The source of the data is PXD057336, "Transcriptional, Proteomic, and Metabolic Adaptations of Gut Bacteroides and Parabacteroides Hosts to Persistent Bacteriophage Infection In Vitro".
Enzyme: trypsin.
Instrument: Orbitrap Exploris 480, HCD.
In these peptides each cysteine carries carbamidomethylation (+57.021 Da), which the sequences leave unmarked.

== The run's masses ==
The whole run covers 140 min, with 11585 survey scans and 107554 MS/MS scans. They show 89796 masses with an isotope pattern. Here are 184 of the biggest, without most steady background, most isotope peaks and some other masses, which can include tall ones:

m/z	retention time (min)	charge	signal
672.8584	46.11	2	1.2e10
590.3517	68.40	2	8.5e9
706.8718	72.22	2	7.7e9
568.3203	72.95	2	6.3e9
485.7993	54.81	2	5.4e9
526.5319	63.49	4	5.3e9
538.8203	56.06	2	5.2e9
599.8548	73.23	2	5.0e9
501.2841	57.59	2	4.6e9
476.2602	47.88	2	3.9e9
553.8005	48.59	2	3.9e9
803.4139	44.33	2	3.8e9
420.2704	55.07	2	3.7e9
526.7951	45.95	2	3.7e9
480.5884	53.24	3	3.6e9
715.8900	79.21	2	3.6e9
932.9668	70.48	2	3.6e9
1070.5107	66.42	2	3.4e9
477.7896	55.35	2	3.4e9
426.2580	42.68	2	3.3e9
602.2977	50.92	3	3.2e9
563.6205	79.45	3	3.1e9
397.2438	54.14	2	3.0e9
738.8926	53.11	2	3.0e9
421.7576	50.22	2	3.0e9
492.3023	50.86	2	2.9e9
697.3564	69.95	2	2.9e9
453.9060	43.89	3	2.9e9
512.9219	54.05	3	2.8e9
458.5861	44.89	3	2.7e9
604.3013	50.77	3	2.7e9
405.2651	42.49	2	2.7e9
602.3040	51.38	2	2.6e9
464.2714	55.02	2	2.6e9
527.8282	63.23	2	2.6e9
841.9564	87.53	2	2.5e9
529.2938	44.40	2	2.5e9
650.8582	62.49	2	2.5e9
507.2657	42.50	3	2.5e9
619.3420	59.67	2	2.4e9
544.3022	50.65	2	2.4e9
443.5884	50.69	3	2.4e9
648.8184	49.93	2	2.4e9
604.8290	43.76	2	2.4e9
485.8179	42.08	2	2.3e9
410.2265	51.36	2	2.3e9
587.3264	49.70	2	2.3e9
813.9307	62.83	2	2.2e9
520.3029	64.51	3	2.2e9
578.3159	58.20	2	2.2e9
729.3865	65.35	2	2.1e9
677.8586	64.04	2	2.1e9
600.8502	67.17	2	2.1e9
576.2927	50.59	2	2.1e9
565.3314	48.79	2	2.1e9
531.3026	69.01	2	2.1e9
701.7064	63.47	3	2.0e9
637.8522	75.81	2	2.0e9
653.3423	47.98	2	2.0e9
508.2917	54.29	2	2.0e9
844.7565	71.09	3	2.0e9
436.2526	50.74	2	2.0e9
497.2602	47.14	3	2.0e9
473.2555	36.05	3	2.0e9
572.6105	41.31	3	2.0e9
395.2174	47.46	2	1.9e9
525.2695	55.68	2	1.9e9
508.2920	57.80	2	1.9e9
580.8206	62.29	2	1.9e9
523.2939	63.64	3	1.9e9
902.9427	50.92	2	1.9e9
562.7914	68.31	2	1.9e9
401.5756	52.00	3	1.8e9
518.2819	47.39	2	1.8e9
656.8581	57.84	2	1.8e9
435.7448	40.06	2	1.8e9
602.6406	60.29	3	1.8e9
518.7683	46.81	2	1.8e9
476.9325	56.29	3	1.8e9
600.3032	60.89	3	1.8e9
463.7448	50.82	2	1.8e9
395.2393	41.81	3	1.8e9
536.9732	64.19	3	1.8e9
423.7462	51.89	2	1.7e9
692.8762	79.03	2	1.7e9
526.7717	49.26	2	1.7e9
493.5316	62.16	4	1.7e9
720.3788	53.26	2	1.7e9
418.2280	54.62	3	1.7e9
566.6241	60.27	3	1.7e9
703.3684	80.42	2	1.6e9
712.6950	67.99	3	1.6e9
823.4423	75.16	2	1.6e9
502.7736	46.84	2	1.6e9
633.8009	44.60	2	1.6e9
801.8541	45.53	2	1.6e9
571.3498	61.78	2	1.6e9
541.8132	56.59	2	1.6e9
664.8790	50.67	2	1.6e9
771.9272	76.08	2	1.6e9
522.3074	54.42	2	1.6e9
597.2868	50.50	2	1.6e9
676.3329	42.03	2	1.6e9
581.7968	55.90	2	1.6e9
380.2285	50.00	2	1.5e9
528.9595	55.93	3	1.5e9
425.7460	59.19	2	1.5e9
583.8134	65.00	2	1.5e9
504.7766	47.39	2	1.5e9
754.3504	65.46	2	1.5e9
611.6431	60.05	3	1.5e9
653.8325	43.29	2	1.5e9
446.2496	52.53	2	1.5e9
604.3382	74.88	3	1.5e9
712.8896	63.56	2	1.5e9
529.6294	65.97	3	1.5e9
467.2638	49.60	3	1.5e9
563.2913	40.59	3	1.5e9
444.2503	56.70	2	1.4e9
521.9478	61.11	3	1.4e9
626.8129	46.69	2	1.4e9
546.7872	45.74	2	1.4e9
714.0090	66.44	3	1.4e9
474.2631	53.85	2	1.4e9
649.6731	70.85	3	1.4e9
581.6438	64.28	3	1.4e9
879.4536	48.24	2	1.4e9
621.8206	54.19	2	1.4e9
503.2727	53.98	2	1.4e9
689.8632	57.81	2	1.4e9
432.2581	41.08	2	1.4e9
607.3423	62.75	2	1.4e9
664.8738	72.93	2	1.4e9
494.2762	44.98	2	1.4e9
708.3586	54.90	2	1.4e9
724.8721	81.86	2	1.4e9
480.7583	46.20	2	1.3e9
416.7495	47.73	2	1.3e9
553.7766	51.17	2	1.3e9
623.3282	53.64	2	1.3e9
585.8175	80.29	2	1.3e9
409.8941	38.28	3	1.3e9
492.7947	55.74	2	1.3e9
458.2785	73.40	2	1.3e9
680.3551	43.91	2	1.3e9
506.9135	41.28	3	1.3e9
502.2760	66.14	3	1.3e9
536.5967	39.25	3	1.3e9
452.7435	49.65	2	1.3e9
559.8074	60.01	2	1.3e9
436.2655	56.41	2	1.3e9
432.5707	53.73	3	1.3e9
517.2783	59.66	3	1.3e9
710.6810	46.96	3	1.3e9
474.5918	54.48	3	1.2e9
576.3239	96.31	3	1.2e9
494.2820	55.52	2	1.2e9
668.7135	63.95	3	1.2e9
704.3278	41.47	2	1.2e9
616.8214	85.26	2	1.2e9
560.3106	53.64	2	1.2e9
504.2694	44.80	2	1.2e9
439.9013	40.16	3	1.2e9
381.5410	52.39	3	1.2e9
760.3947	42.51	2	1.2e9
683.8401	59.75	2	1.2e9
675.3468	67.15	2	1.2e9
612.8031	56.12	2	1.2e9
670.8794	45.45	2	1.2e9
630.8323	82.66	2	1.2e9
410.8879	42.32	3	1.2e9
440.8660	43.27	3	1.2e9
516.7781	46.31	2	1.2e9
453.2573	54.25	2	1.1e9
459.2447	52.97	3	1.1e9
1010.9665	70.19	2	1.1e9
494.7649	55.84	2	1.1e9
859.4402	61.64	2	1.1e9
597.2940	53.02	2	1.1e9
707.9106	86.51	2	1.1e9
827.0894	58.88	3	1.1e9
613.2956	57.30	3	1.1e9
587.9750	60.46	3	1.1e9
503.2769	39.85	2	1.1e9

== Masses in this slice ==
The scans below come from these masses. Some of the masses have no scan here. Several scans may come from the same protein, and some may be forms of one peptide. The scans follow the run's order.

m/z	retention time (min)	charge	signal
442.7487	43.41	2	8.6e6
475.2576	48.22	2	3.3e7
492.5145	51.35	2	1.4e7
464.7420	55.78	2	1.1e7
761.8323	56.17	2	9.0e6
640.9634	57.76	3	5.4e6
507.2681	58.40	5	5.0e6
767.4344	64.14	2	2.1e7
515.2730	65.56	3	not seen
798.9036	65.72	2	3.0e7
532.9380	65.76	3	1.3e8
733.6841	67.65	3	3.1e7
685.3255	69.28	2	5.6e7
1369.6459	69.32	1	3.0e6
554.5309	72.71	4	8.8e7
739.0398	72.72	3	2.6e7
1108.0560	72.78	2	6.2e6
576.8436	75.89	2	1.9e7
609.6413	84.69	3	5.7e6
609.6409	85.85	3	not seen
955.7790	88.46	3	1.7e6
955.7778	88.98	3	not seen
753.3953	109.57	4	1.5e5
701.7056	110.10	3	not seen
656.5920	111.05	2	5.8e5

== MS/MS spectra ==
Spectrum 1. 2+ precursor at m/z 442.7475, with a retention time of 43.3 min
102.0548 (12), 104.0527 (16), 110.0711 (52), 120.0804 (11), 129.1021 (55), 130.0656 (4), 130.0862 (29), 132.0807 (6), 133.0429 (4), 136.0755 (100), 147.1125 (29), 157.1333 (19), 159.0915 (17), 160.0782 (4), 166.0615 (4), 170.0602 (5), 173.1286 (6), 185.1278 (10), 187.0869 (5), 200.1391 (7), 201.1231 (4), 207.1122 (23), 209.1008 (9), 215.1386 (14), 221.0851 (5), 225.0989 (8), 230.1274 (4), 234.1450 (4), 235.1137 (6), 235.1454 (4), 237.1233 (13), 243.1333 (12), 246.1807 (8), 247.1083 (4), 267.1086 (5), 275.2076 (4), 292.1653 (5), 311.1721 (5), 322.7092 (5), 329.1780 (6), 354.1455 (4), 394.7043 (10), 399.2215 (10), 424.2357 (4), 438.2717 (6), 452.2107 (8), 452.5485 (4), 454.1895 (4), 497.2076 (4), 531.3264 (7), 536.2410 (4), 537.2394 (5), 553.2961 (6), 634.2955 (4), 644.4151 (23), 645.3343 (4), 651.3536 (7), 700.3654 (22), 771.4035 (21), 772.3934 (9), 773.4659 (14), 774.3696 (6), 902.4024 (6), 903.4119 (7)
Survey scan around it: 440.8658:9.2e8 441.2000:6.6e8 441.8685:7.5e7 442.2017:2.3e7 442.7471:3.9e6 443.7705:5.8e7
Ion assignments: [(136.0755, "immonium Y"), (129.1021, "y1-H2O"), (130.0862, "y1-NH3"), (147.1125, "y1"), (700.3654, "y5"), (771.4035, "y6"), (157.1333, "a2"), (120.0804, "immonium F"), (185.1278, "b2"), (553.2961, "y4"), (438.2717, "y3"), (275.2076, "y2")]
Best hit: LAFDYKK
P(correct): 99%
Source protein: TonB-dependent receptor (DW712_11095, A0A414LBS4, Bacteroides intestinalis)

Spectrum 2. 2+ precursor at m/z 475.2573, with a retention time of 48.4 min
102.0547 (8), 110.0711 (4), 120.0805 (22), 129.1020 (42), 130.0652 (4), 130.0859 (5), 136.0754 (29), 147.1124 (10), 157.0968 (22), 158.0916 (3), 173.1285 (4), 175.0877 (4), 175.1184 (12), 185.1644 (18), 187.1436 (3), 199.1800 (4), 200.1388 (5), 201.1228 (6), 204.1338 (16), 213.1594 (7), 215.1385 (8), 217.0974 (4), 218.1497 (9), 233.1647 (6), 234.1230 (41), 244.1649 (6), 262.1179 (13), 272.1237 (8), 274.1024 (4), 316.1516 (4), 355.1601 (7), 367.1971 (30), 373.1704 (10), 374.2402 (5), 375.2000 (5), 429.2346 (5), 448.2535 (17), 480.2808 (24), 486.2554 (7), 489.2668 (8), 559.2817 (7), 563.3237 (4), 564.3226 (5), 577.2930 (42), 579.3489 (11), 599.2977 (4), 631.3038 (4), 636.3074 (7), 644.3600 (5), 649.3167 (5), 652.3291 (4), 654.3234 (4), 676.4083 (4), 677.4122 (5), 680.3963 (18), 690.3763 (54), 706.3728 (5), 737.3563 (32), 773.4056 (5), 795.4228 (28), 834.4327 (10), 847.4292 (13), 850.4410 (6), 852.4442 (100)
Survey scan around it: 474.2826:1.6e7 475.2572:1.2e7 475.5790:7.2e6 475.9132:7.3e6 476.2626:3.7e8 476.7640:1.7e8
Ion assignments: [(737.3563, "y6"), (120.0805, "immonium F"), (185.1644, "a2"), (175.1184, "y1"), (102.0547, "immonium E"), (213.1594, "b2"), (636.3074, "y5"), (850.4410, "y7"), (158.0916, "y1-NH3")]
Best hit: VLTNEAFR
P(correct): 90%
Source protein: TonB-dependent receptor (DW712_11095, A0A414LBS4, Bacteroides intestinalis)

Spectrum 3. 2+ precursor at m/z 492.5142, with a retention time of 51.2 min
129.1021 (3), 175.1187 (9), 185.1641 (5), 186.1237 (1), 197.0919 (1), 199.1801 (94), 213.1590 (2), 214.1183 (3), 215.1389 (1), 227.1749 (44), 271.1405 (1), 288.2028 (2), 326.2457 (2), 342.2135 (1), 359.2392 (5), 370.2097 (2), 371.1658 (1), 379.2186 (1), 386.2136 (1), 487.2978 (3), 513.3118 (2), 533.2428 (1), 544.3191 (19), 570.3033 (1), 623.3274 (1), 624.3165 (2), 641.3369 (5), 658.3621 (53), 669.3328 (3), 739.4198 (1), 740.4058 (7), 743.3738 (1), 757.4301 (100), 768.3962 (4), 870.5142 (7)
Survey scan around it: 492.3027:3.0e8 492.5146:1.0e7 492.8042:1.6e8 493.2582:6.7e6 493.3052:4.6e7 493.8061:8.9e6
Ion assignments: no ion series assigned
Best hit: not identified
Several fragments fit a peptide of similar m/z: LIVNGQAIR, 2+, precursor 492.30. Ions: y1 175.1187, b2 227.1749, y2 288.2028, b3 326.2457, y3 359.2392, y4 487.2978, y5 544.3191, y6 658.3621, y7 757.4301, y8 870.5142

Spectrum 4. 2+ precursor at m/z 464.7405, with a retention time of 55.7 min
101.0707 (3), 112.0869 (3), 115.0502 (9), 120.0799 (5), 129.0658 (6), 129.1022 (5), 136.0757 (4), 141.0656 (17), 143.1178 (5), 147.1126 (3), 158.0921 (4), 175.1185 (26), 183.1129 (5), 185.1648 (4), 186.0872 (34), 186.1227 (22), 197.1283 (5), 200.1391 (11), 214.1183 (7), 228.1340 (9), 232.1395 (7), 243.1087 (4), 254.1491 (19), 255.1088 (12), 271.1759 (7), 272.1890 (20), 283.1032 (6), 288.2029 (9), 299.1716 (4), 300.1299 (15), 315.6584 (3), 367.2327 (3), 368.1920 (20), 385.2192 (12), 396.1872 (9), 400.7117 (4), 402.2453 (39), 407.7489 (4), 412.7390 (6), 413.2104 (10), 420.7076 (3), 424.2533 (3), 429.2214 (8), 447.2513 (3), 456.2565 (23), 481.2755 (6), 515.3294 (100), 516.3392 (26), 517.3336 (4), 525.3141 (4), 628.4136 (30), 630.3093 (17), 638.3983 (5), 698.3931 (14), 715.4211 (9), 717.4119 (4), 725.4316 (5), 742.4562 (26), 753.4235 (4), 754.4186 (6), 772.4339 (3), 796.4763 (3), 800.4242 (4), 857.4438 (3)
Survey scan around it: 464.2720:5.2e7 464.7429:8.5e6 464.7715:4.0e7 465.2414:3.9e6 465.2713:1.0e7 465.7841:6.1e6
Ion assignments: [(186.0872, "b3"), (175.1185, "y1"), (630.3093, "y5"), (385.2192, "a5"), (413.2104, "b5"), (228.1340, "internal-GGL"), (396.1872, "b5-NH3"), (429.2214, "y8 2+"), (271.1759, "a4"), (232.1395, "y2"), (129.0658, "b2"), (120.0799, "immonium F"), (299.1716, "b4"), (400.7117, "y7 2+"), (158.0921, "a3"), (857.4438, "y8"), (112.0869, "immonium R-NH3"), (101.0707, "a2"), (420.7076, "y8-NH3 2+"), (315.6584, "y5 2+")]
Best hit: AGGLNFHGR
P(correct): 99%
Source protein: Peptidase T (pepT, A0A412YI18, Bacteroides intestinalis)

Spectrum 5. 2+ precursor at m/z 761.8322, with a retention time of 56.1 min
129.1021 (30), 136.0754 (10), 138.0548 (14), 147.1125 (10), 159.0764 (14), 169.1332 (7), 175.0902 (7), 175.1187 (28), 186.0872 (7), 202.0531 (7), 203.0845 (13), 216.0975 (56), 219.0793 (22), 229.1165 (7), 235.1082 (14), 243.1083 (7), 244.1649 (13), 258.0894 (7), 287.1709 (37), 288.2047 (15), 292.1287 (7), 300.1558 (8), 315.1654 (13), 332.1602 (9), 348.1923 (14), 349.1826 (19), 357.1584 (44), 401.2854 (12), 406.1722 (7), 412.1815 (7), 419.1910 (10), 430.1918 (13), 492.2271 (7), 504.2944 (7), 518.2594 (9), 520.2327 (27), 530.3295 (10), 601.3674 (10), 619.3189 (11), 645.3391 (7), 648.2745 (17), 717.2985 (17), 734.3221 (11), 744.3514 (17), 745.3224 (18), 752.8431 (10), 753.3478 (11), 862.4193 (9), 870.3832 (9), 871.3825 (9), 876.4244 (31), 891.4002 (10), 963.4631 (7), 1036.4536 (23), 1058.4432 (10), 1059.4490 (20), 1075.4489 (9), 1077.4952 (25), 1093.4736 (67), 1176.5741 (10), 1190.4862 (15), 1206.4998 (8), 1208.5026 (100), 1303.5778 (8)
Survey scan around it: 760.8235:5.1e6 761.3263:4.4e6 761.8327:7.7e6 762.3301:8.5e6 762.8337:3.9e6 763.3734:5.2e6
Ion assignments: [(1208.5026, "y10"), (1093.4736, "y9"), (216.0975, "b3"), (287.1709, "a4"), (876.4244, "y7"), (175.1187, "y1"), (1036.4536, "y8"), (1190.4862, "y10-H2O"), (288.2047, "y2"), (159.0764, "b2"), (315.1654, "b4"), (430.1918, "b5"), (401.2854, "y3"), (601.3674, "y5"), (530.3295, "y4"), (412.1815, "b5-H2O")]
Best hit: TGGVDGCDCAEILR
P(correct): 99%
Source protein: Alcohol dehydrogenase (DWW10_04035, A0A412YII7, Bacteroides intestinalis)

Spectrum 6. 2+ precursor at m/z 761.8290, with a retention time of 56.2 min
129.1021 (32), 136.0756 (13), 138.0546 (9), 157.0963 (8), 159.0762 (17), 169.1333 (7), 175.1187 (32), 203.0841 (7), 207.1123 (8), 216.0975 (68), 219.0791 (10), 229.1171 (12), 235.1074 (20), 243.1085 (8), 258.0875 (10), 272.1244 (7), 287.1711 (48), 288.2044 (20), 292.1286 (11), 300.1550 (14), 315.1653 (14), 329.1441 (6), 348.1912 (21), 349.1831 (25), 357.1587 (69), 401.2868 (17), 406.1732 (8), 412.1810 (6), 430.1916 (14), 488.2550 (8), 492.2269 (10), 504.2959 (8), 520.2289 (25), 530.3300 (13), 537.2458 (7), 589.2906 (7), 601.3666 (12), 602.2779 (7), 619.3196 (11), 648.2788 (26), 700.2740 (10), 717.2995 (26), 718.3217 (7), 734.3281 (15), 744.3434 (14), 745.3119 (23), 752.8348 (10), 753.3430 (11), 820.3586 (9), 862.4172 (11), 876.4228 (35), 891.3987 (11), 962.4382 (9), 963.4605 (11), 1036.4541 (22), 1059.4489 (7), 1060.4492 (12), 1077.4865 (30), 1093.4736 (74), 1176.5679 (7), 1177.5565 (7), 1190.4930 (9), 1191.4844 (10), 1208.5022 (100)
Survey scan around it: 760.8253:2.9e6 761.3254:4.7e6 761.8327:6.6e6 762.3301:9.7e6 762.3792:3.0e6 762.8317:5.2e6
The same precursor as scan 5 and at about the same time. Shared peaks include scan 5's y2, y3, y4, y5, y7, y8, y9 and y10.
Ion assignments: [(1208.5022, "y10"), (1093.4736, "y9"), (216.0975, "b3"), (287.1711, "a4"), (876.4228, "y7"), (175.1187, "y1"), (129.1021, "internal-GV-CO"), (1036.4541, "y8"), (288.2044, "y2"), (159.0762, "b2"), (401.2868, "y3"), (430.1916, "b5"), (315.1653, "b4"), (530.3300, "y4"), (601.3666, "y5"), (753.3430, "parent-H2O 2+ 13C"), (1191.4844, "y10-NH3"), (752.8348, "parent-H2O 2+"), (1190.4930, "y10-H2O"), (157.0963, "internal-GV"), (272.1244, "internal-GVD"), (412.1810, "b5-H2O"), (329.1441, "internal-GGVD")]
Best hit: TGGVDGCDCAEILR
P(correct): 90%
Source protein: Alcohol dehydrogenase (DWW10_04035, A0A412YII7, Bacteroides intestinalis)
Probable co-eluting peptide: IDAM[Oxidation]DAANEMNNAK, 2+, precursor 762.33. Ions: b2 229.1171, b3 300.1550, y7 820.3586, y8 891.3987, y9 962.4382

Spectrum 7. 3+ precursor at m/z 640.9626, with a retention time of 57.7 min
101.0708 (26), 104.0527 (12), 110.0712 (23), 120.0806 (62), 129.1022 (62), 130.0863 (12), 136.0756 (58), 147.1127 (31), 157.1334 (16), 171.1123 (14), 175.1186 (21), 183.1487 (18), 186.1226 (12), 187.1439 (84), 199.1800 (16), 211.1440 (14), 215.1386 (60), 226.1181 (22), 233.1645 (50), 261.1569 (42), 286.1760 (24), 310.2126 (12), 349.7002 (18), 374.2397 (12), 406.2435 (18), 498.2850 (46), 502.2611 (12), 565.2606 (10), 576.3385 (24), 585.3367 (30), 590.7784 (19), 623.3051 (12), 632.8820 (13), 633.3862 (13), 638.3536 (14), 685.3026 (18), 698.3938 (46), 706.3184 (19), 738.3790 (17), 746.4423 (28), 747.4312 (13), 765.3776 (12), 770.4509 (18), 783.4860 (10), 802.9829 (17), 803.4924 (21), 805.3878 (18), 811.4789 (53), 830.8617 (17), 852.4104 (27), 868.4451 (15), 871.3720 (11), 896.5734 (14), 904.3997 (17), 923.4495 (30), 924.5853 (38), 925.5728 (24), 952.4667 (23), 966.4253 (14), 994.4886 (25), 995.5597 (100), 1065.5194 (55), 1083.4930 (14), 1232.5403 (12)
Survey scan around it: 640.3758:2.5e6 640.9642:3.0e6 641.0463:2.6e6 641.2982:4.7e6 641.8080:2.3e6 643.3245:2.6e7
Ion assignments: [(120.0806, "immonium F"), (129.1022, "y1-H2O"), (136.0756, "immonium Y"), (233.1645, "a2"), (261.1569, "b2"), (147.1127, "y1"), (101.0708, "immonium Q"), (110.0712, "immonium H"), (685.3026, "y11 2+"), (904.3997, "y14 2+"), (830.8617, "b13 2+"), (638.3536, "y5"), (1232.5403, "y10"), (130.0863, "y1-NH3"), (374.2397, "y3")]
Best hit: LFYQHSDNDYTYINK
P(correct): 99%
Source protein: TonB-dependent receptor (DW712_11095, A0A414LBS4, Bacteroides intestinalis)
Probable co-eluting peptide: TLAAASSLGMTEK, 2+, precursor 640.33. Ions: b2 215.1386, b3 286.1760, y5 565.2606, y7 765.3776, y8 852.4104, y9 923.4495, y10 994.4886, y11 1065.5194

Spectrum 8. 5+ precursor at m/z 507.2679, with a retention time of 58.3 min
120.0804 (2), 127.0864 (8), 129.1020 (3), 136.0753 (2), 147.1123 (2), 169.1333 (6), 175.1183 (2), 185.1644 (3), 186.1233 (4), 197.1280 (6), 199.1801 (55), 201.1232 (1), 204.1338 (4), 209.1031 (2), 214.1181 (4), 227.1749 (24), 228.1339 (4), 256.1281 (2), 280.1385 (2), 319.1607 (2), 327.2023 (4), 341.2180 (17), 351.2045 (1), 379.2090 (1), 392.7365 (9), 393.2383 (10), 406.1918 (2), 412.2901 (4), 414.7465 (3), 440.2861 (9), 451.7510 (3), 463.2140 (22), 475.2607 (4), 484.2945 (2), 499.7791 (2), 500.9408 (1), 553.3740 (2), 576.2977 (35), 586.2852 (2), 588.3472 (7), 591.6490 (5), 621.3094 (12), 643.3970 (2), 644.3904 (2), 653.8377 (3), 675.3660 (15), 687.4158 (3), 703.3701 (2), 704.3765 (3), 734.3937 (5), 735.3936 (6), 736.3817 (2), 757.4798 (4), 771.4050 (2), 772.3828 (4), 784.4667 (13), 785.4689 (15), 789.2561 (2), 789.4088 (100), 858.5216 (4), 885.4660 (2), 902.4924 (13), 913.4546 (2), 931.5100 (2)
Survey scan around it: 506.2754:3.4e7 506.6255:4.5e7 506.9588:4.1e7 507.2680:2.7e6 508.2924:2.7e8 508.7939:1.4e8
Ion assignments: no ion series assigned
Best hit: unidentified
Several fragments fit a peptide of similar m/z: AHAVANGLPVISVNR, 3+, precursor 506.62. Ions: y1 175.1183, b2 209.1031, b3 280.1385, b4 379.2090, y4 475.2607, y5 588.3472, b7 621.3094, y6 687.4158, b8 734.3937, y7 784.4667

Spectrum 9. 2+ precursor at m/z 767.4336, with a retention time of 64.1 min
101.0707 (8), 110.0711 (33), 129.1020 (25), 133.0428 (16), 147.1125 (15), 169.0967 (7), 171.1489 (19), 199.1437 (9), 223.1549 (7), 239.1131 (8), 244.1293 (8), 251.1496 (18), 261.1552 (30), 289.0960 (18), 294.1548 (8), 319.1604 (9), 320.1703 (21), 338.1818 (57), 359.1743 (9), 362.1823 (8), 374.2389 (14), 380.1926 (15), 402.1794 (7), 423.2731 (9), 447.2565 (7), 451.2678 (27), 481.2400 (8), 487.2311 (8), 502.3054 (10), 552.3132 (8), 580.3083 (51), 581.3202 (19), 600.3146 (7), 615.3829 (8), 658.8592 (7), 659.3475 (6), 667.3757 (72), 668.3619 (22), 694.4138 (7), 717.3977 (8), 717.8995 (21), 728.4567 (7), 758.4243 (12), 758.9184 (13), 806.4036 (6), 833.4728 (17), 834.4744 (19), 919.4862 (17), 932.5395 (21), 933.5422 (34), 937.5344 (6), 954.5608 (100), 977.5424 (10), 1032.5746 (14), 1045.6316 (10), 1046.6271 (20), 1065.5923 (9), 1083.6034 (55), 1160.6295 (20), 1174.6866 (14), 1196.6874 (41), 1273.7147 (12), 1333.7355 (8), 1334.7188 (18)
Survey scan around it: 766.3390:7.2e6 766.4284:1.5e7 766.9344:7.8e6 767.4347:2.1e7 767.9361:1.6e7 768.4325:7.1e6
Ion assignments: [(954.5608, "y8"), (667.3757, "y11 2+"), (338.1818, "b3"), (1083.6034, "y9"), (580.3083, "b5"), (1196.6874, "y10"), (110.0711, "immonium H"), (261.1552, "y2"), (451.2678, "b4"), (129.1020, "y1-H2O"), (717.8995, "y12 2+"), (320.1703, "b3-H2O"), (1160.6295, "b10"), (251.1496, "internal-HL"), (919.4862, "b8"), (380.1926, "internal-HLE"), (147.1125, "y1"), (1032.5746, "b9"), (374.2389, "y3"), (758.9184, "parent-NH3 2+"), (1273.7147, "b11"), (758.4243, "parent-H2O 2+"), (1065.5923, "y9-H2O"), (423.2731, "a4"), (239.1131, "internal-TH"), (481.2400, "internal-THLE"), (1333.7355, "y11"), (615.3829, "y5"), (244.1293, "y2-NH3"), (101.0707, "immonium Q"), (552.3132, "a5"), (362.1823, "internal-HLE-H2O"), (223.1549, "internal-HL-CO"), (694.4138, "internal-PELLQI"), (658.8592, "y11-NH3 2+"), (806.4036, "b7"), (659.3475, "b6-H2O"), (937.5344, "y8-NH3")]
Best hit: VTHLEPELLQINK
P(correct): 99%
Source protein: TonB-dependent receptor (DW712_11095, A0A414LBS4, Bacteroides intestinalis)
Probable co-eluting peptide: VVCQIVSSLVKGDK, 2+, precursor 766.43. Ions: b2 199.1437, y3 319.1604, b3 359.1743, y4 447.2565, b4 487.2311, b5 600.3146, y8 833.4728, y9 932.5395

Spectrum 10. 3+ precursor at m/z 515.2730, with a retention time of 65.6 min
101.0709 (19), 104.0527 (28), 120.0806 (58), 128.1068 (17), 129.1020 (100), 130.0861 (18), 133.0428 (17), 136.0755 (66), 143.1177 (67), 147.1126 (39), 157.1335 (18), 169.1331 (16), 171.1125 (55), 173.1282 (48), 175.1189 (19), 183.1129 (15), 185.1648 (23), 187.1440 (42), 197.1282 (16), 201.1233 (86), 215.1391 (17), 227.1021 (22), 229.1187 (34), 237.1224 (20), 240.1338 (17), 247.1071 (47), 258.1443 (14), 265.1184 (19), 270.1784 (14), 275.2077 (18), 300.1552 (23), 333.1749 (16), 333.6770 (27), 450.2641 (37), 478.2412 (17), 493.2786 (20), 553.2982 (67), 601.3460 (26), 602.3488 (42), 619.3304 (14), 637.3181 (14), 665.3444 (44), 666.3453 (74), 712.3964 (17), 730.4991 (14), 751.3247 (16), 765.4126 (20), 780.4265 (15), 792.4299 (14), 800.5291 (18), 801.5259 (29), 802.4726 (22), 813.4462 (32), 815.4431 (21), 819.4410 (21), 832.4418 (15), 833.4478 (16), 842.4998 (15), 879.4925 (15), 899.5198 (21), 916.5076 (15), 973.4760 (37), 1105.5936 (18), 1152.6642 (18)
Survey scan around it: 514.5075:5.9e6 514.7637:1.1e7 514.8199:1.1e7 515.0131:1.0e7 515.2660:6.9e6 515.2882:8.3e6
Ion assignments: [(129.1020, "y1-H2O"), (201.1233, "b2"), (173.1282, "a2"), (147.1126, "y1"), (973.4760, "y8"), (813.4462, "y7"), (130.0861, "y1-NH3"), (478.2412, "y8-H2O 2+"), (712.3964, "y6"), (133.0428, "immonium C(cam)"), (183.1129, "b2-H2O")]
Best hit: VTLGSICTSDLHIK
P(correct): 90%
Source protein: Alcohol dehydrogenase (DWW10_04035, A0A412YII7, Bacteroides intestinalis)
Probable co-eluting peptide: GIVAVPEVGEVYKGK, 3+, precursor 515.63. Ions: b2 171.1125, b3 270.1784, y7 780.4265, y8 879.4925, y10 1105.5936

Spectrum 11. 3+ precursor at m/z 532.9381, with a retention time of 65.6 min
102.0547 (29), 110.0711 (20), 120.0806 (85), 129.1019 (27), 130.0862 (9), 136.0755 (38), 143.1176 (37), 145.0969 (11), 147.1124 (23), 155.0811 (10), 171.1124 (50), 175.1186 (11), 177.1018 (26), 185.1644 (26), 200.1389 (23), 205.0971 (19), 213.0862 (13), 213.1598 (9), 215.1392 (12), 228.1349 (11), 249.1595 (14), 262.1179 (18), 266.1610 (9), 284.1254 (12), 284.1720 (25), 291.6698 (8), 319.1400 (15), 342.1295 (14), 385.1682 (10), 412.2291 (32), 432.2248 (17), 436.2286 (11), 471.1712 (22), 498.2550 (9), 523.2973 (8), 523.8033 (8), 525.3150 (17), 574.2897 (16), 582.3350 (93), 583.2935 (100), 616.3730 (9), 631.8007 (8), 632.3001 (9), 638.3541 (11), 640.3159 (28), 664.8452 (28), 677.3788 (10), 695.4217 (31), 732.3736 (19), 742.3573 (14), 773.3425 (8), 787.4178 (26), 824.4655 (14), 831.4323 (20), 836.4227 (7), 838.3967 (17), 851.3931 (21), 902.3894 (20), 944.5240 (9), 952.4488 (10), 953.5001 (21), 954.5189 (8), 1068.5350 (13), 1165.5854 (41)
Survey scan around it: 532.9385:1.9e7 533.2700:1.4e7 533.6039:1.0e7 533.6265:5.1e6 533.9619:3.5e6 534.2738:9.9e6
Ion assignments: [(583.2935, "y11 2+"), (582.3350, "y6"), (120.0806, "immonium F"), (171.1124, "b2"), (1165.5854, "y11"), (143.1176, "a2"), (412.2291, "y4"), (695.4217, "y7"), (102.0547, "immonium E"), (640.3159, "y12 2+"), (129.1019, "y1-H2O"), (177.1018, "internal-GF-CO"), (284.1720, "y2"), (147.1124, "y1"), (471.1712, "internal-PDEE"), (953.5001, "y9"), (110.0711, "immonium H"), (902.3894, "b8"), (205.0971, "internal-GF"), (262.1179, "internal-FN"), (432.2248, "b4"), (525.3150, "y5"), (574.2897, "y11-H2O 2+"), (319.1400, "internal-GFN"), (342.1295, "internal-PDE"), (742.3573, "y14 2+"), (824.4655, "y8"), (1068.5350, "y10"), (213.0862, "internal-PD"), (228.1349, "internal-GLG"), (632.3001, "y12-NH3 2+ 13C"), (266.1610, "y2-H2O"), (130.0862, "y1-NH3"), (291.6698, "y6 2+"), (631.8007, "y12-NH3 2+"), (773.3425, "b7")]
Best hit: IGFNPDEEIGLGAHK
P(correct): 99%
Source protein: Peptidase T (pepT, A0A412YI18, Bacteroides intestinalis)

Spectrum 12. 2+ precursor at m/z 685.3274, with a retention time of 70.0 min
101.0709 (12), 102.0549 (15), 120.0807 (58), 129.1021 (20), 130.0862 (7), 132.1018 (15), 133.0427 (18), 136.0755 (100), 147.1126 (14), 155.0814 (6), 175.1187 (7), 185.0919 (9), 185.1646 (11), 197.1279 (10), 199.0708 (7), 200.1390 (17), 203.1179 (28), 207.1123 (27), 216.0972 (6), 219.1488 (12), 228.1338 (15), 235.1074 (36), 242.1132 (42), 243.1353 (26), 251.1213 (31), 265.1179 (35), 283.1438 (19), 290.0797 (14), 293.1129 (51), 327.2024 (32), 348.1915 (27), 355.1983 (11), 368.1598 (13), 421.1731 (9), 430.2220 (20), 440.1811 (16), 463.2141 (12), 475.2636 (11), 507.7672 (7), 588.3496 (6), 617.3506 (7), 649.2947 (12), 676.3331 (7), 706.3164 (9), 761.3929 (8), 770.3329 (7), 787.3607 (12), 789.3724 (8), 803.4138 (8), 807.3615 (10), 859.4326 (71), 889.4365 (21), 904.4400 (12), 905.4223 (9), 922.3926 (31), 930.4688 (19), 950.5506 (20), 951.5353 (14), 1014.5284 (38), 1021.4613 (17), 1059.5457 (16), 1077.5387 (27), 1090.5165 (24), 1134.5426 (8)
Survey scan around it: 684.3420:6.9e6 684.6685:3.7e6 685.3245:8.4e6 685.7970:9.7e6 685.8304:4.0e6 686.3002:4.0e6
Ion assignments: [(136.0755, "immonium Y"), (859.4326, "y7"), (120.0807, "immonium F"), (293.1129, "b2"), (265.1179, "a2"), (1077.5387, "y9"), (129.1021, "y1-H2O"), (430.2220, "y7 2+"), (930.4688, "y8"), (440.1811, "b3"), (102.0549, "immonium E"), (147.1126, "y1"), (649.2947, "y5"), (101.0709, "immonium Q"), (130.0862, "y1-NH3")]
Best hit: YEFAPIQNMEK
P(correct): 99%
Source protein: Peptidase T (pepT, A0A412YI18, Bacteroides intestinalis)

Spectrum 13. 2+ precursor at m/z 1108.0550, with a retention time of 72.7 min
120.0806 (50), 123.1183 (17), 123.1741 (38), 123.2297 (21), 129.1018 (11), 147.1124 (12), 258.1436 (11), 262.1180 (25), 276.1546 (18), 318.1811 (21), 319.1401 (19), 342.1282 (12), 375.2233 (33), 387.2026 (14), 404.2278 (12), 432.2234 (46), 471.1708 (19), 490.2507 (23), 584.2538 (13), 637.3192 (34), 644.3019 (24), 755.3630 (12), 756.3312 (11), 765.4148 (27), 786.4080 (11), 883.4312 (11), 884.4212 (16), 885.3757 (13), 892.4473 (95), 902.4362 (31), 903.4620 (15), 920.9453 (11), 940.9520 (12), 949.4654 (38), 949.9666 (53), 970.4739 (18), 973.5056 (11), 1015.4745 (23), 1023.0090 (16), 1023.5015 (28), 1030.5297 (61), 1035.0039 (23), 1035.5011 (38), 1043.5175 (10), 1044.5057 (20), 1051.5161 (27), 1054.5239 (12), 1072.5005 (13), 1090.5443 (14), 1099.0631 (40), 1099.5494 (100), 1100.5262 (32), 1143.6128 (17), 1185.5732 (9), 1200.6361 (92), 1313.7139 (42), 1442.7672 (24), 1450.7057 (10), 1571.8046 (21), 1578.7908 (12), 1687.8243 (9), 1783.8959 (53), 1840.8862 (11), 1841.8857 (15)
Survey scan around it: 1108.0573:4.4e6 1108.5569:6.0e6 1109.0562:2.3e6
Relative to scan 11, the neutral mass is about 618.30 Da heavier. Shared peaks include that scan's b4 and y1. Shifted by that mass: that scan's y4 to 1030.5297 (y9 here), y5 to 1143.6128 (y10 here), y6 to 1200.6361 (y11 here), y7 to 1313.7139 (y12 here), y8 to 1442.7672 (y13 here).
Ion assignments: [(1099.5494, "parent-NH3 2+"), (892.4473, "y16 2+"), (1200.6361, "y11"), (1030.5297, "y9"), (1783.8959, "y16"), (949.9666, "y17 2+ 13C"), (120.0806, "immonium F"), (432.2234, "b4"), (1313.7139, "y12"), (1099.0631, "parent-H2O 2+"), (949.4654, "y17 2+"), (1035.5011, "b19 2+ 13C"), (637.3192, "y5"), (375.2233, "y3"), (1023.5015, "y18 2+ 13C"), (765.4148, "y6"), (1051.5161, "y19 2+"), (262.1180, "internal-FN"), (644.3019, "b6"), (1442.7672, "y13"), (1035.0039, "b19 2+"), (1015.4745, "b9"), (490.2507, "y4"), (1571.8046, "y14"), (318.1811, "b3"), (1044.5057, "a10"), (319.1401, "internal-GFN"), (471.1708, "internal-PDEE"), (276.1546, "y2"), (970.4739, "b18 2+"), (1143.6128, "y10"), (1023.0090, "y18 2+"), (1841.8857, "b17 13C"), (1072.5005, "b10"), (584.2538, "internal-PDEEI"), (342.1282, "internal-PDE"), (147.1124, "y1"), (1578.7908, "b15"), (940.9520, "y17-NH3 2+"), (404.2278, "a4"), (973.5056, "y8"), (786.4080, "y14 2+"), (883.4312, "y16-H2O 2+"), (920.9453, "b17 2+"), (129.1018, "y1-H2O"), (258.1436, "y2-H2O"), (1840.8862, "b17"), (1450.7057, "b14"), (1185.5732, "b11")]
Best hit: IGFNPDEEIGLGAHKFDVEK
P(correct): 99%
Source protein: Peptidase T (pepT, A0A412YI18, Bacteroides intestinalis)

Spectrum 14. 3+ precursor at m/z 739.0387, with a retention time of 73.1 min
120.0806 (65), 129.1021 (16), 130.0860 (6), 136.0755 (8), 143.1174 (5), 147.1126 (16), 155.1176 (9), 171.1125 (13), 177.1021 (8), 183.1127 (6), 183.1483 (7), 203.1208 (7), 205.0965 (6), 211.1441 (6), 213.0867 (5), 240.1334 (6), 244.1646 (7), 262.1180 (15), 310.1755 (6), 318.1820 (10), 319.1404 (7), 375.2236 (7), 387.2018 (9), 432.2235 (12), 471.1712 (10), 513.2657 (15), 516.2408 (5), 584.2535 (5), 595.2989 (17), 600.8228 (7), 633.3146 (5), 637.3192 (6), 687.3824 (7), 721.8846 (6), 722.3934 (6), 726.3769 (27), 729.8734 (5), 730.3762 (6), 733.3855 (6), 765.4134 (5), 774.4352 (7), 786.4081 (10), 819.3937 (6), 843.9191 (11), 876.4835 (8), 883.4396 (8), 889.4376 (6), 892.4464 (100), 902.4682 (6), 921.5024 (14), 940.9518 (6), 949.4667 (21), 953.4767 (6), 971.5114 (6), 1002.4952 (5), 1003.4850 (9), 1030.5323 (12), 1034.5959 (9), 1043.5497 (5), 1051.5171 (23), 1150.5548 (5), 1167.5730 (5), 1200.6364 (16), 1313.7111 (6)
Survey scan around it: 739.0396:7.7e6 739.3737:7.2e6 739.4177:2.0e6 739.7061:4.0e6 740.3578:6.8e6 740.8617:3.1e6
The same neutral mass as scan 13, in a different charge state and at about the same time. The peaks in common include scan 13's y6, y9, y11, y12, y14 2+, y16 2+, y17 2+ and y19 2+.
Ion assignments: [(892.4464, "y16 2+"), (120.0806, "immonium F"), (1051.5171, "y19 2+"), (949.4667, "y17 2+"), (147.1126, "y1"), (1200.6364, "y11"), (129.1021, "y1-H2O"), (262.1180, "internal-FN"), (171.1125, "b2"), (1030.5323, "y9"), (432.2235, "b4"), (843.9191, "y15 2+"), (786.4081, "y14 2+"), (471.1712, "internal-PDEE"), (318.1820, "b3"), (883.4396, "y16-H2O 2+"), (177.1021, "internal-GF-CO"), (319.1404, "internal-GFN"), (375.2236, "y3"), (600.8228, "y11 2+"), (902.4682, "y7"), (130.0860, "y1-NH3"), (721.8846, "y13 2+"), (637.3192, "y5"), (1313.7111, "y12"), (940.9518, "y17-NH3 2+"), (205.0965, "internal-GF"), (765.4134, "y6"), (143.1174, "a2"), (1167.5730, "b11-H2O"), (633.3146, "y17 3+"), (584.2535, "internal-PDEEI"), (213.0867, "internal-PD")]
Best hit: IGFNPDEEIGLGAHKFDVEK
P(correct): 99%
Source protein: Peptidase T (pepT, A0A412YI18, Bacteroides intestinalis)

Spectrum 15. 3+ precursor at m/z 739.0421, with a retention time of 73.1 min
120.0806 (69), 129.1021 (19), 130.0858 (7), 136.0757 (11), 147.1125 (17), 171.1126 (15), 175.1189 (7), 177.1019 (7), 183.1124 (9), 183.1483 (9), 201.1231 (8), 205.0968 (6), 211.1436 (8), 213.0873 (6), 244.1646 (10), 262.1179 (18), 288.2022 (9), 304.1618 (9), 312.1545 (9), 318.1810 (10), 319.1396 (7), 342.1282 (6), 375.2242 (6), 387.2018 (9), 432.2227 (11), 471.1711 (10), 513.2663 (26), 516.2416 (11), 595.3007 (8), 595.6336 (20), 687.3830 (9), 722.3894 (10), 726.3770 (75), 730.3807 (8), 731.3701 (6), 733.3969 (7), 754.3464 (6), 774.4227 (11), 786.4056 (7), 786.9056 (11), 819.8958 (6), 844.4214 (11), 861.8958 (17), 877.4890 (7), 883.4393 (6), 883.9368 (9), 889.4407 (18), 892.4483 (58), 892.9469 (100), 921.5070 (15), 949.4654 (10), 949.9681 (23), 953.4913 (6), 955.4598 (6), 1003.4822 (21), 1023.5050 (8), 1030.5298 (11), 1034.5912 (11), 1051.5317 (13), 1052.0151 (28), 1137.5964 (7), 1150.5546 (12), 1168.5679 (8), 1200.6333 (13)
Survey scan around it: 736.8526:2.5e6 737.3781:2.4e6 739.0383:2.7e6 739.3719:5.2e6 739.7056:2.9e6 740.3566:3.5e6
Same neutral mass as scan 13, at another charge and at about the same time. Recurring here: scan 13's b4, y1, y3, y9, y11, y14 2+, y16 2+ and y17 2+.
Ion assignments: [(892.9469, "y16 2+ 13C"), (120.0806, "immonium F"), (892.4483, "y16 2+"), (129.1021, "y1-H2O"), (147.1125, "y1"), (171.1126, "b2"), (1200.6333, "y11"), (1030.5298, "y9"), (432.2227, "b4"), (786.9056, "y14 2+ 13C"), (318.1810, "b3"), (949.4654, "y17 2+"), (471.1711, "internal-PDEE"), (883.9368, "y16-NH3 2+"), (786.4056, "y14 2+"), (130.0858, "y1-NH3"), (319.1396, "internal-GFN"), (375.2242, "y3"), (342.1282, "internal-PDE"), (883.4393, "y16-H2O 2+")]
Best hit: IGFNPDEEIGLGAHKFDVEK
P(correct): 90%
Source protein: Peptidase T (pepT, A0A412YI18, Bacteroides intestinalis)

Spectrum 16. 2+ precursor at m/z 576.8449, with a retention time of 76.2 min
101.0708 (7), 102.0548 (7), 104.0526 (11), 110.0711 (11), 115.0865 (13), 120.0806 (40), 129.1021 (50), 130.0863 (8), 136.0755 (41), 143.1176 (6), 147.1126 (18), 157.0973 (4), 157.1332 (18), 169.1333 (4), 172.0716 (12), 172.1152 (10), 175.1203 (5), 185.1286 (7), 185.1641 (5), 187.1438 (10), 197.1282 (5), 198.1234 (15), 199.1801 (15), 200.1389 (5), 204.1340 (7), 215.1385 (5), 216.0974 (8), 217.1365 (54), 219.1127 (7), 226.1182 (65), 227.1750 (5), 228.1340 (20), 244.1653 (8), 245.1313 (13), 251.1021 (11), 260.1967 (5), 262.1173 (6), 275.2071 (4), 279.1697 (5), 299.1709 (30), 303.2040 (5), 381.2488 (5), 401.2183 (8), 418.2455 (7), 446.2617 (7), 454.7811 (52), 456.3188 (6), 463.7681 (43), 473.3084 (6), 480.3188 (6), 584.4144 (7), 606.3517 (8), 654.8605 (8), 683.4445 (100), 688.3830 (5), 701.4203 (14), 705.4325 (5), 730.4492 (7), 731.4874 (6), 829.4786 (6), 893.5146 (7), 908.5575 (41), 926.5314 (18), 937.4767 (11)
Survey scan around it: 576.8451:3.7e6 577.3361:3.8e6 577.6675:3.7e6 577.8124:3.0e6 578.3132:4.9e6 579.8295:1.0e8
Ion assignments: [(683.4445, "y7"), (217.1365, "a2"), (454.7811, "y9 2+"), (129.1021, "y1-H2O"), (908.5575, "y9"), (147.1126, "y1"), (245.1313, "b2"), (104.0526, "immonium M"), (130.0863, "y1-NH3"), (204.1340, "y2"), (101.0708, "immonium Q"), (480.3188, "internal-PLGIV"), (473.3084, "y5"), (381.2488, "internal-PLGI"), (303.2040, "y3")]
Best hit: MLPQPLGIVGK
P(correct): 99%
Source protein: TonB-dependent receptor (DW712_11095, A0A414LBS4, Bacteroides intestinalis)

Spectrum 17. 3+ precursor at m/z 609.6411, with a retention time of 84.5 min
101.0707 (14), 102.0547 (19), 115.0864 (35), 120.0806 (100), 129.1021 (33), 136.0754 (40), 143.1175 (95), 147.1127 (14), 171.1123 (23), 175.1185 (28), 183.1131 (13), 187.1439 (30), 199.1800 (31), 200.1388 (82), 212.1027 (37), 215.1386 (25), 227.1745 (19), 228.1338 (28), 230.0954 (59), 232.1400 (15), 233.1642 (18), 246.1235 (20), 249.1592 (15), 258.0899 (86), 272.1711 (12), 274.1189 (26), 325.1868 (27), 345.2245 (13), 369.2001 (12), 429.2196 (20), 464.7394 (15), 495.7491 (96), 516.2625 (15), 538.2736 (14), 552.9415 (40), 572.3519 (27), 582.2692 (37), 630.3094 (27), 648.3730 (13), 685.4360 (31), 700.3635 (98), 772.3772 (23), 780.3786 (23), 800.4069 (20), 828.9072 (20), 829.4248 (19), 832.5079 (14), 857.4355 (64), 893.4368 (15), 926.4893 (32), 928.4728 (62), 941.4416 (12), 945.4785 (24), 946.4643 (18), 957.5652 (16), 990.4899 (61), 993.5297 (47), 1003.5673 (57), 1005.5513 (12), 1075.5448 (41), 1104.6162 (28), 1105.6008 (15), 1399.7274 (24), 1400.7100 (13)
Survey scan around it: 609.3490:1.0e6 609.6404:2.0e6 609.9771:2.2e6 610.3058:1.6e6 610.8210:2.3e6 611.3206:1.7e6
Relative to scan 4, the neutral mass is about 898.44 Da heavier. Recurring here: scan 4's y1, y2, y5, y8 and y8 2+.
Ion assignments: [(120.0806, "immonium F"), (700.3635, "y13 2+"), (143.1175, "a2"), (857.4355, "y8"), (928.4728, "y9"), (1075.5448, "y10"), (552.9415, "y15 3+"), (582.2692, "internal-PCPNI"), (175.1185, "y1"), (228.1338, "internal-GGL"), (325.1868, "internal-PNI"), (630.3094, "y5"), (1399.7274, "y13"), (171.1123, "b2"), (780.3786, "y14 2+"), (800.4069, "y7"), (828.9072, "y15 2+"), (429.2196, "y8 2+"), (464.7394, "y9 2+"), (232.1400, "y2"), (516.2625, "y4"), (538.2736, "y10 2+"), (369.2001, "y3")]
Best hit: GLPCPNIFAGGLNFHGR
P(correct): 99%
Source protein: Peptidase T (pepT, A0A412YI18, Bacteroides intestinalis)

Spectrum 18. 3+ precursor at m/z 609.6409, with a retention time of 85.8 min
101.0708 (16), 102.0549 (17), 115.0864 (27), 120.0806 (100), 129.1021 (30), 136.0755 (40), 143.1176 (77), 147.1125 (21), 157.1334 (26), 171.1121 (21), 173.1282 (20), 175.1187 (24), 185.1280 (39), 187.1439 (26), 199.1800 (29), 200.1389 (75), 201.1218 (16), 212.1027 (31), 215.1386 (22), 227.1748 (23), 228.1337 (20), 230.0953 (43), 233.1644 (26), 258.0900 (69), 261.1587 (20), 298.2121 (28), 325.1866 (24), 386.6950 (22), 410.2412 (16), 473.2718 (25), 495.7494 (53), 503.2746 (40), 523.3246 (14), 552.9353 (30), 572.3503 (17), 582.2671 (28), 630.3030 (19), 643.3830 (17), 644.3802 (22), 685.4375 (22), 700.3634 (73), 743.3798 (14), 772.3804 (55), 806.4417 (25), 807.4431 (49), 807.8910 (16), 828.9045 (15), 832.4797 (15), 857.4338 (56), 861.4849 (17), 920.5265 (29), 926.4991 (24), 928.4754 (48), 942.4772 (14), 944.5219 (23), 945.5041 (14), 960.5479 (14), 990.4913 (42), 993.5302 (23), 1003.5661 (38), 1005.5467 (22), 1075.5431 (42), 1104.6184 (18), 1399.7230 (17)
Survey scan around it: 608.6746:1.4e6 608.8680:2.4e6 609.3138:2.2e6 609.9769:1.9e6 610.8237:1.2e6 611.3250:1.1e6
Same precursor as scan 17. The peaks in common include scan 17's y5, y8, y9, y10, y13, y13 2+, y15 2+ and y15 3+.
Ion assignments: [(120.0806, "immonium F"), (143.1176, "a2"), (700.3634, "y13 2+"), (857.4338, "y8"), (928.4754, "y9"), (1075.5431, "y10"), (552.9353, "y15 3+"), (582.2671, "internal-PCPNI"), (175.1187, "y1"), (325.1866, "internal-PNI"), (171.1121, "b2"), (228.1337, "internal-GGL"), (630.3030, "y5"), (1399.7230, "y13"), (828.9045, "y15 2+")]
Best hit: GLPCPNIFAGGLNFHGR
P(correct): 90%
Source protein: Peptidase T (pepT, A0A412YI18, Bacteroides intestinalis)

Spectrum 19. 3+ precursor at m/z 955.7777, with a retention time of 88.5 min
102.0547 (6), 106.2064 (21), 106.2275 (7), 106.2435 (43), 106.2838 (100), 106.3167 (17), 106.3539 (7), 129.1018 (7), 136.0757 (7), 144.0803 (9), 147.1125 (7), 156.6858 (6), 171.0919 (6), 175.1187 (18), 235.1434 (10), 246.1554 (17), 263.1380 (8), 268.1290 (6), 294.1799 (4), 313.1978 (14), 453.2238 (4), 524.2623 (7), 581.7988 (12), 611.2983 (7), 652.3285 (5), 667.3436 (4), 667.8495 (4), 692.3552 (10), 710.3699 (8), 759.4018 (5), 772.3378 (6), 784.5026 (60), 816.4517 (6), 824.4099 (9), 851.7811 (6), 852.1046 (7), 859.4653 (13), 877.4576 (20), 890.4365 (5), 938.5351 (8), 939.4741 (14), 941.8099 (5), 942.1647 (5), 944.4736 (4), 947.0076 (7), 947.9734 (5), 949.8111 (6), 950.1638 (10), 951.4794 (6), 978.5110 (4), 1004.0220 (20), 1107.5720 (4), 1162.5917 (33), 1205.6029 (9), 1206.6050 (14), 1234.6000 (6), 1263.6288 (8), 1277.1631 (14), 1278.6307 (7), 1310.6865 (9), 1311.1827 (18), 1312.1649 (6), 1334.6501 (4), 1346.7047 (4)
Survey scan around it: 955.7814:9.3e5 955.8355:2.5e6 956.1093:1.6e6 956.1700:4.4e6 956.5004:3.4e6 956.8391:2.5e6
Ion assignments: [(1162.5917, "y11"), (877.4576, "y8"), (581.7988, "y11 2+"), (235.1434, "a2"), (1263.6288, "y12"), (263.1380, "b2"), (524.2623, "y10-H2O 2+"), (136.0757, "immonium Y"), (147.1125, "y1"), (129.1018, "y1-H2O"), (102.0547, "immonium E"), (978.5110, "y9")]
Best hit: YVSFDTQSSEETEVTPSTPGQMVFAK
P(correct): 60%
Source protein: Peptidase T (pepT, A0A412YI18, Bacteroides intestinalis), if the peptide is right

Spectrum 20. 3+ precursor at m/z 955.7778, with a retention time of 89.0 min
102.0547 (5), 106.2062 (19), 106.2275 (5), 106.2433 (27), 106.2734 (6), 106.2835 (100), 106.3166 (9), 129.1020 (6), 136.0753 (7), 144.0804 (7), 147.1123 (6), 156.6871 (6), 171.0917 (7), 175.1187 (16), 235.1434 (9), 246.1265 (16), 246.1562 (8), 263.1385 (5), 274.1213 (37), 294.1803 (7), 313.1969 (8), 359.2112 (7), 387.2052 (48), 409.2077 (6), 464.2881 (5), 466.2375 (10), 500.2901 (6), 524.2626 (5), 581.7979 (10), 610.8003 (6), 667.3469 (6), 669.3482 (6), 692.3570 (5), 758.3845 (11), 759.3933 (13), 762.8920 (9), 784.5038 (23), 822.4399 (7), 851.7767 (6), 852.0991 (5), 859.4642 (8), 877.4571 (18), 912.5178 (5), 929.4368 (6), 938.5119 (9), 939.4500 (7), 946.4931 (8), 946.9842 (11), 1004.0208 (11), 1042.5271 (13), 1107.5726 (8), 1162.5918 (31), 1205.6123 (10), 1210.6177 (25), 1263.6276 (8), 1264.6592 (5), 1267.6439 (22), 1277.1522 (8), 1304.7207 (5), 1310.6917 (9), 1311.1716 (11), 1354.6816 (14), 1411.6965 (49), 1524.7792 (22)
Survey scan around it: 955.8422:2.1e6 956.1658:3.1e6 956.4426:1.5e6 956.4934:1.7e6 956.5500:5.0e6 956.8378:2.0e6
Ion assignments: [(1162.5918, "y11"), (877.4571, "y8"), (581.7979, "y11 2+"), (235.1434, "a2"), (1263.6276, "y12"), (136.0753, "immonium Y"), (129.1020, "y1-H2O"), (147.1123, "y1"), (464.2881, "y4"), (102.0547, "immonium E"), (263.1385, "b2"), (524.2626, "y10-H2O 2+")]
Best hit: YVSFDTQSSEETEVTPSTPGQMVFAK
P(correct): 60%
Source protein: Peptidase T (pepT, A0A412YI18, Bacteroides intestinalis), if the peptide is right
Probable co-eluting peptide: CLIIGSGPAGYTAAIYAGR, 2+, precursor 955.99. Ions: y1 175.1187, b2 274.1213, b3 387.2052, y4 466.2375, b4 500.2901, y8 822.4399, y10 1042.5271, y12 1210.6177, y13 1267.6439, y15 1411.6965, y16 1524.7792

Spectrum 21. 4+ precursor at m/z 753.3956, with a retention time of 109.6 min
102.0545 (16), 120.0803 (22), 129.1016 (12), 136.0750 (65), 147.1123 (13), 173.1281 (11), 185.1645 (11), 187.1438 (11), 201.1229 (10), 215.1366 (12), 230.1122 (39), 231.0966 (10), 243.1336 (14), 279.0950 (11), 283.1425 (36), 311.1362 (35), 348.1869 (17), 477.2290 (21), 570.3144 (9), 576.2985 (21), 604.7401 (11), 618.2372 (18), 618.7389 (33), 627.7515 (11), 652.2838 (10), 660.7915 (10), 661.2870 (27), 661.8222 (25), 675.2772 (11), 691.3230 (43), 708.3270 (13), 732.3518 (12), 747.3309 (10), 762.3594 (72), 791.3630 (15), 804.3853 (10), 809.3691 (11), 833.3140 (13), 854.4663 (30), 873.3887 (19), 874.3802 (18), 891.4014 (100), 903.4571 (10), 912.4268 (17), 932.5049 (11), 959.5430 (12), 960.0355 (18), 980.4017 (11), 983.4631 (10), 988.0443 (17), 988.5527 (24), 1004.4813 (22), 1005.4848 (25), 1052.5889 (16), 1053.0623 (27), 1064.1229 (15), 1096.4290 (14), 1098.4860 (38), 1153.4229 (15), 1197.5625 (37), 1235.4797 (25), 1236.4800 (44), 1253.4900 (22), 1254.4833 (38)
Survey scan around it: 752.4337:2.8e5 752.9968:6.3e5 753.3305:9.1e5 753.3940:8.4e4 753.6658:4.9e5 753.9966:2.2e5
Ion assignments: no ion series assigned
Best hit: not identified
Several fragments fit a peptide of similar m/z: YDTMHGQFDGTIEADVENSK, 3+, precursor 753.00. Ions: y1 147.1123, b2 279.0950, y3 348.1869, y4 477.2290, y5 576.2985, y6 691.3230, y7 762.3594, y8 891.4014, b11 1253.4900

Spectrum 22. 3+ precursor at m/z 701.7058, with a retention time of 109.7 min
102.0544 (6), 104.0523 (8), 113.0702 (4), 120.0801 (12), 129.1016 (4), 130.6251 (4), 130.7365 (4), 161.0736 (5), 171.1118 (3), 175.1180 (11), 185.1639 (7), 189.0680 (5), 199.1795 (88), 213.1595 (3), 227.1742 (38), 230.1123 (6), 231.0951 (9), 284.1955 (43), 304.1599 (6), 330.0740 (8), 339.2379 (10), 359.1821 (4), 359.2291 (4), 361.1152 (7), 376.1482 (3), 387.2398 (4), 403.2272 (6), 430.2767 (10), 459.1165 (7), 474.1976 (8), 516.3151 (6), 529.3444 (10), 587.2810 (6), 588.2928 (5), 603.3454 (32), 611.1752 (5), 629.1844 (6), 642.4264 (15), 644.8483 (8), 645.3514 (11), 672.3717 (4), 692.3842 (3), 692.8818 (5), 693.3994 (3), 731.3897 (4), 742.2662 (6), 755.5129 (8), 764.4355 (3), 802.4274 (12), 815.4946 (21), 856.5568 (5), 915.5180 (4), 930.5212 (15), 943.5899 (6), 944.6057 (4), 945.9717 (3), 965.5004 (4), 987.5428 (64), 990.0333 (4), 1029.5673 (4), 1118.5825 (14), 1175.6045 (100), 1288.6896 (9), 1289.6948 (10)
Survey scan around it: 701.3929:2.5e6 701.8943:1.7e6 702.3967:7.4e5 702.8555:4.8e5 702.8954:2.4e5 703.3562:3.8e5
Ion assignments: no ion series assigned
Best hit: none found
Several fragments fit a peptide of similar m/z: ILGMGDIVSLVER, 2+, precursor 701.39. Ions: y1 175.1180, b2 227.1742, b3 284.1955, y2 304.1599, y3 403.2272, y4 516.3151, y5 603.3454, y7 815.4946, y8 930.5212, y9 987.5428, y10 1118.5825, y11 1175.6045, y12 1288.6896

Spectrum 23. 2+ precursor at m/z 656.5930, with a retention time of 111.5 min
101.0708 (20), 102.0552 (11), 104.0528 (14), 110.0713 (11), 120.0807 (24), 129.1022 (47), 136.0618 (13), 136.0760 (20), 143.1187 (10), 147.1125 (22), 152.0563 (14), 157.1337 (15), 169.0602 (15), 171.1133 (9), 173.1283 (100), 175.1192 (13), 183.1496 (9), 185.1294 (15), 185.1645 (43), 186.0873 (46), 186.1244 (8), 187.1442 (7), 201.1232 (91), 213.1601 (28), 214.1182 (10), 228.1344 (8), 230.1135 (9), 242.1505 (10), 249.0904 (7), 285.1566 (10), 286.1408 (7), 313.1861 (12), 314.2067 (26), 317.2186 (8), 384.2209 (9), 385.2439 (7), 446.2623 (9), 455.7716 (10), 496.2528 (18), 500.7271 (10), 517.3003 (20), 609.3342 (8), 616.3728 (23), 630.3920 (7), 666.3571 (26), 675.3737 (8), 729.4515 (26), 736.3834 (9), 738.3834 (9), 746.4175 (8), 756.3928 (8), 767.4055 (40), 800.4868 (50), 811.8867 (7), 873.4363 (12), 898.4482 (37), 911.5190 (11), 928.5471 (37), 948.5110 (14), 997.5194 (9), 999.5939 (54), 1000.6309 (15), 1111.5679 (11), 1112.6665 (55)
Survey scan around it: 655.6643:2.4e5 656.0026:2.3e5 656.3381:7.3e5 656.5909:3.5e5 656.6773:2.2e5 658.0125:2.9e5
Ion assignments: no ion series assigned
Best hit: no peptide assigned
Several fragments fit a peptide of similar m/z: GQVTELGAVNVMTGIYTGR, 3+, precursor 656.00. Ions: y1 175.1192, b2 186.0873, b3 285.1566, y4 496.2528, y5 609.3342, y6 666.3571, b8 756.3928, y7 767.4055, y8 898.4482, y9 997.5194

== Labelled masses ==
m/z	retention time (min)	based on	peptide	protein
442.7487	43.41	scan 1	LAFDYKK	TonB-dependent receptor (A0A414LBS4)
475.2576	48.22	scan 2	VLTNEAFR	TonB-dependent receptor (A0A414LBS4)
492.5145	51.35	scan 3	not assigned	-
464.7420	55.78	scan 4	AGGLNFHGR	pepT
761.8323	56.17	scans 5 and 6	TGGVDGCDCAEILR	Alcohol dehydrogenase (A0A412YII7)
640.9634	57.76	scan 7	LFYQHSDNDYTYINK	TonB-dependent receptor (A0A414LBS4)
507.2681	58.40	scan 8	not assigned	-
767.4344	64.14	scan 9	VTHLEPELLQINK	TonB-dependent receptor (A0A414LBS4)
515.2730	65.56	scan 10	VTLGSICTSDLHIK	Alcohol dehydrogenase (A0A412YII7)
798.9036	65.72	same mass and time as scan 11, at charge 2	IGFNPDEEIGLGAHK	pepT
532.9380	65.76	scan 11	IGFNPDEEIGLGAHK	pepT
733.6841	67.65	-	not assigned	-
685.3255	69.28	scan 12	YEFAPIQNMEK	pepT
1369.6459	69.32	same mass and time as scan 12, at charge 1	YEFAPIQNMEK	pepT
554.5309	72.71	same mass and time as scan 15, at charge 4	IGFNPDEEIGLGAHKFDVEK	pepT
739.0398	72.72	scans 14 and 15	IGFNPDEEIGLGAHKFDVEK	pepT
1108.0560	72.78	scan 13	IGFNPDEEIGLGAHKFDVEK	pepT
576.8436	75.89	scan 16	MLPQPLGIVGK	TonB-dependent receptor (A0A414LBS4)
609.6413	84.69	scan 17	GLPCPNIFAGGLNFHGR	pepT
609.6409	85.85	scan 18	GLPCPNIFAGGLNFHGR	pepT
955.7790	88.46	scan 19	YVSFDTQSSEETEVTPSTPGQMVFAK (uncertain)	pepT, if the peptide is right
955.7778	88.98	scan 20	YVSFDTQSSEETEVTPSTPGQMVFAK (uncertain)	pepT, if the peptide is right
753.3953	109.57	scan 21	not assigned	-
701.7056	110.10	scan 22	not assigned	-
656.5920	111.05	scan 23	not assigned	-

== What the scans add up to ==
- Scans 1, 2, 7, 9 and 16: 5 peptides of TonB-dependent receptor (DW712_11095, A0A414LBS4, Bacteroides intestinalis). These scans cover residues 54-66, 198-220, 259-269 and 584-590 of its 670 residues.
- Scans 4, 11, 12, 13, 14, 15, 17 and 18: 5 peptides of Peptidase T (pepT, A0A412YI18, Bacteroides intestinalis). These scans cover residues 168-187 and 365-392 of its 407 residues. Scans 19 and 20 may belong here too.
- Scans 5, 6 and 10: 2 peptides of Alcohol dehydrogenase (DWW10_04035, A0A412YII7, Bacteroides intestinalis). These scans cover residues 32-45 and 288-301 of its 354 residues.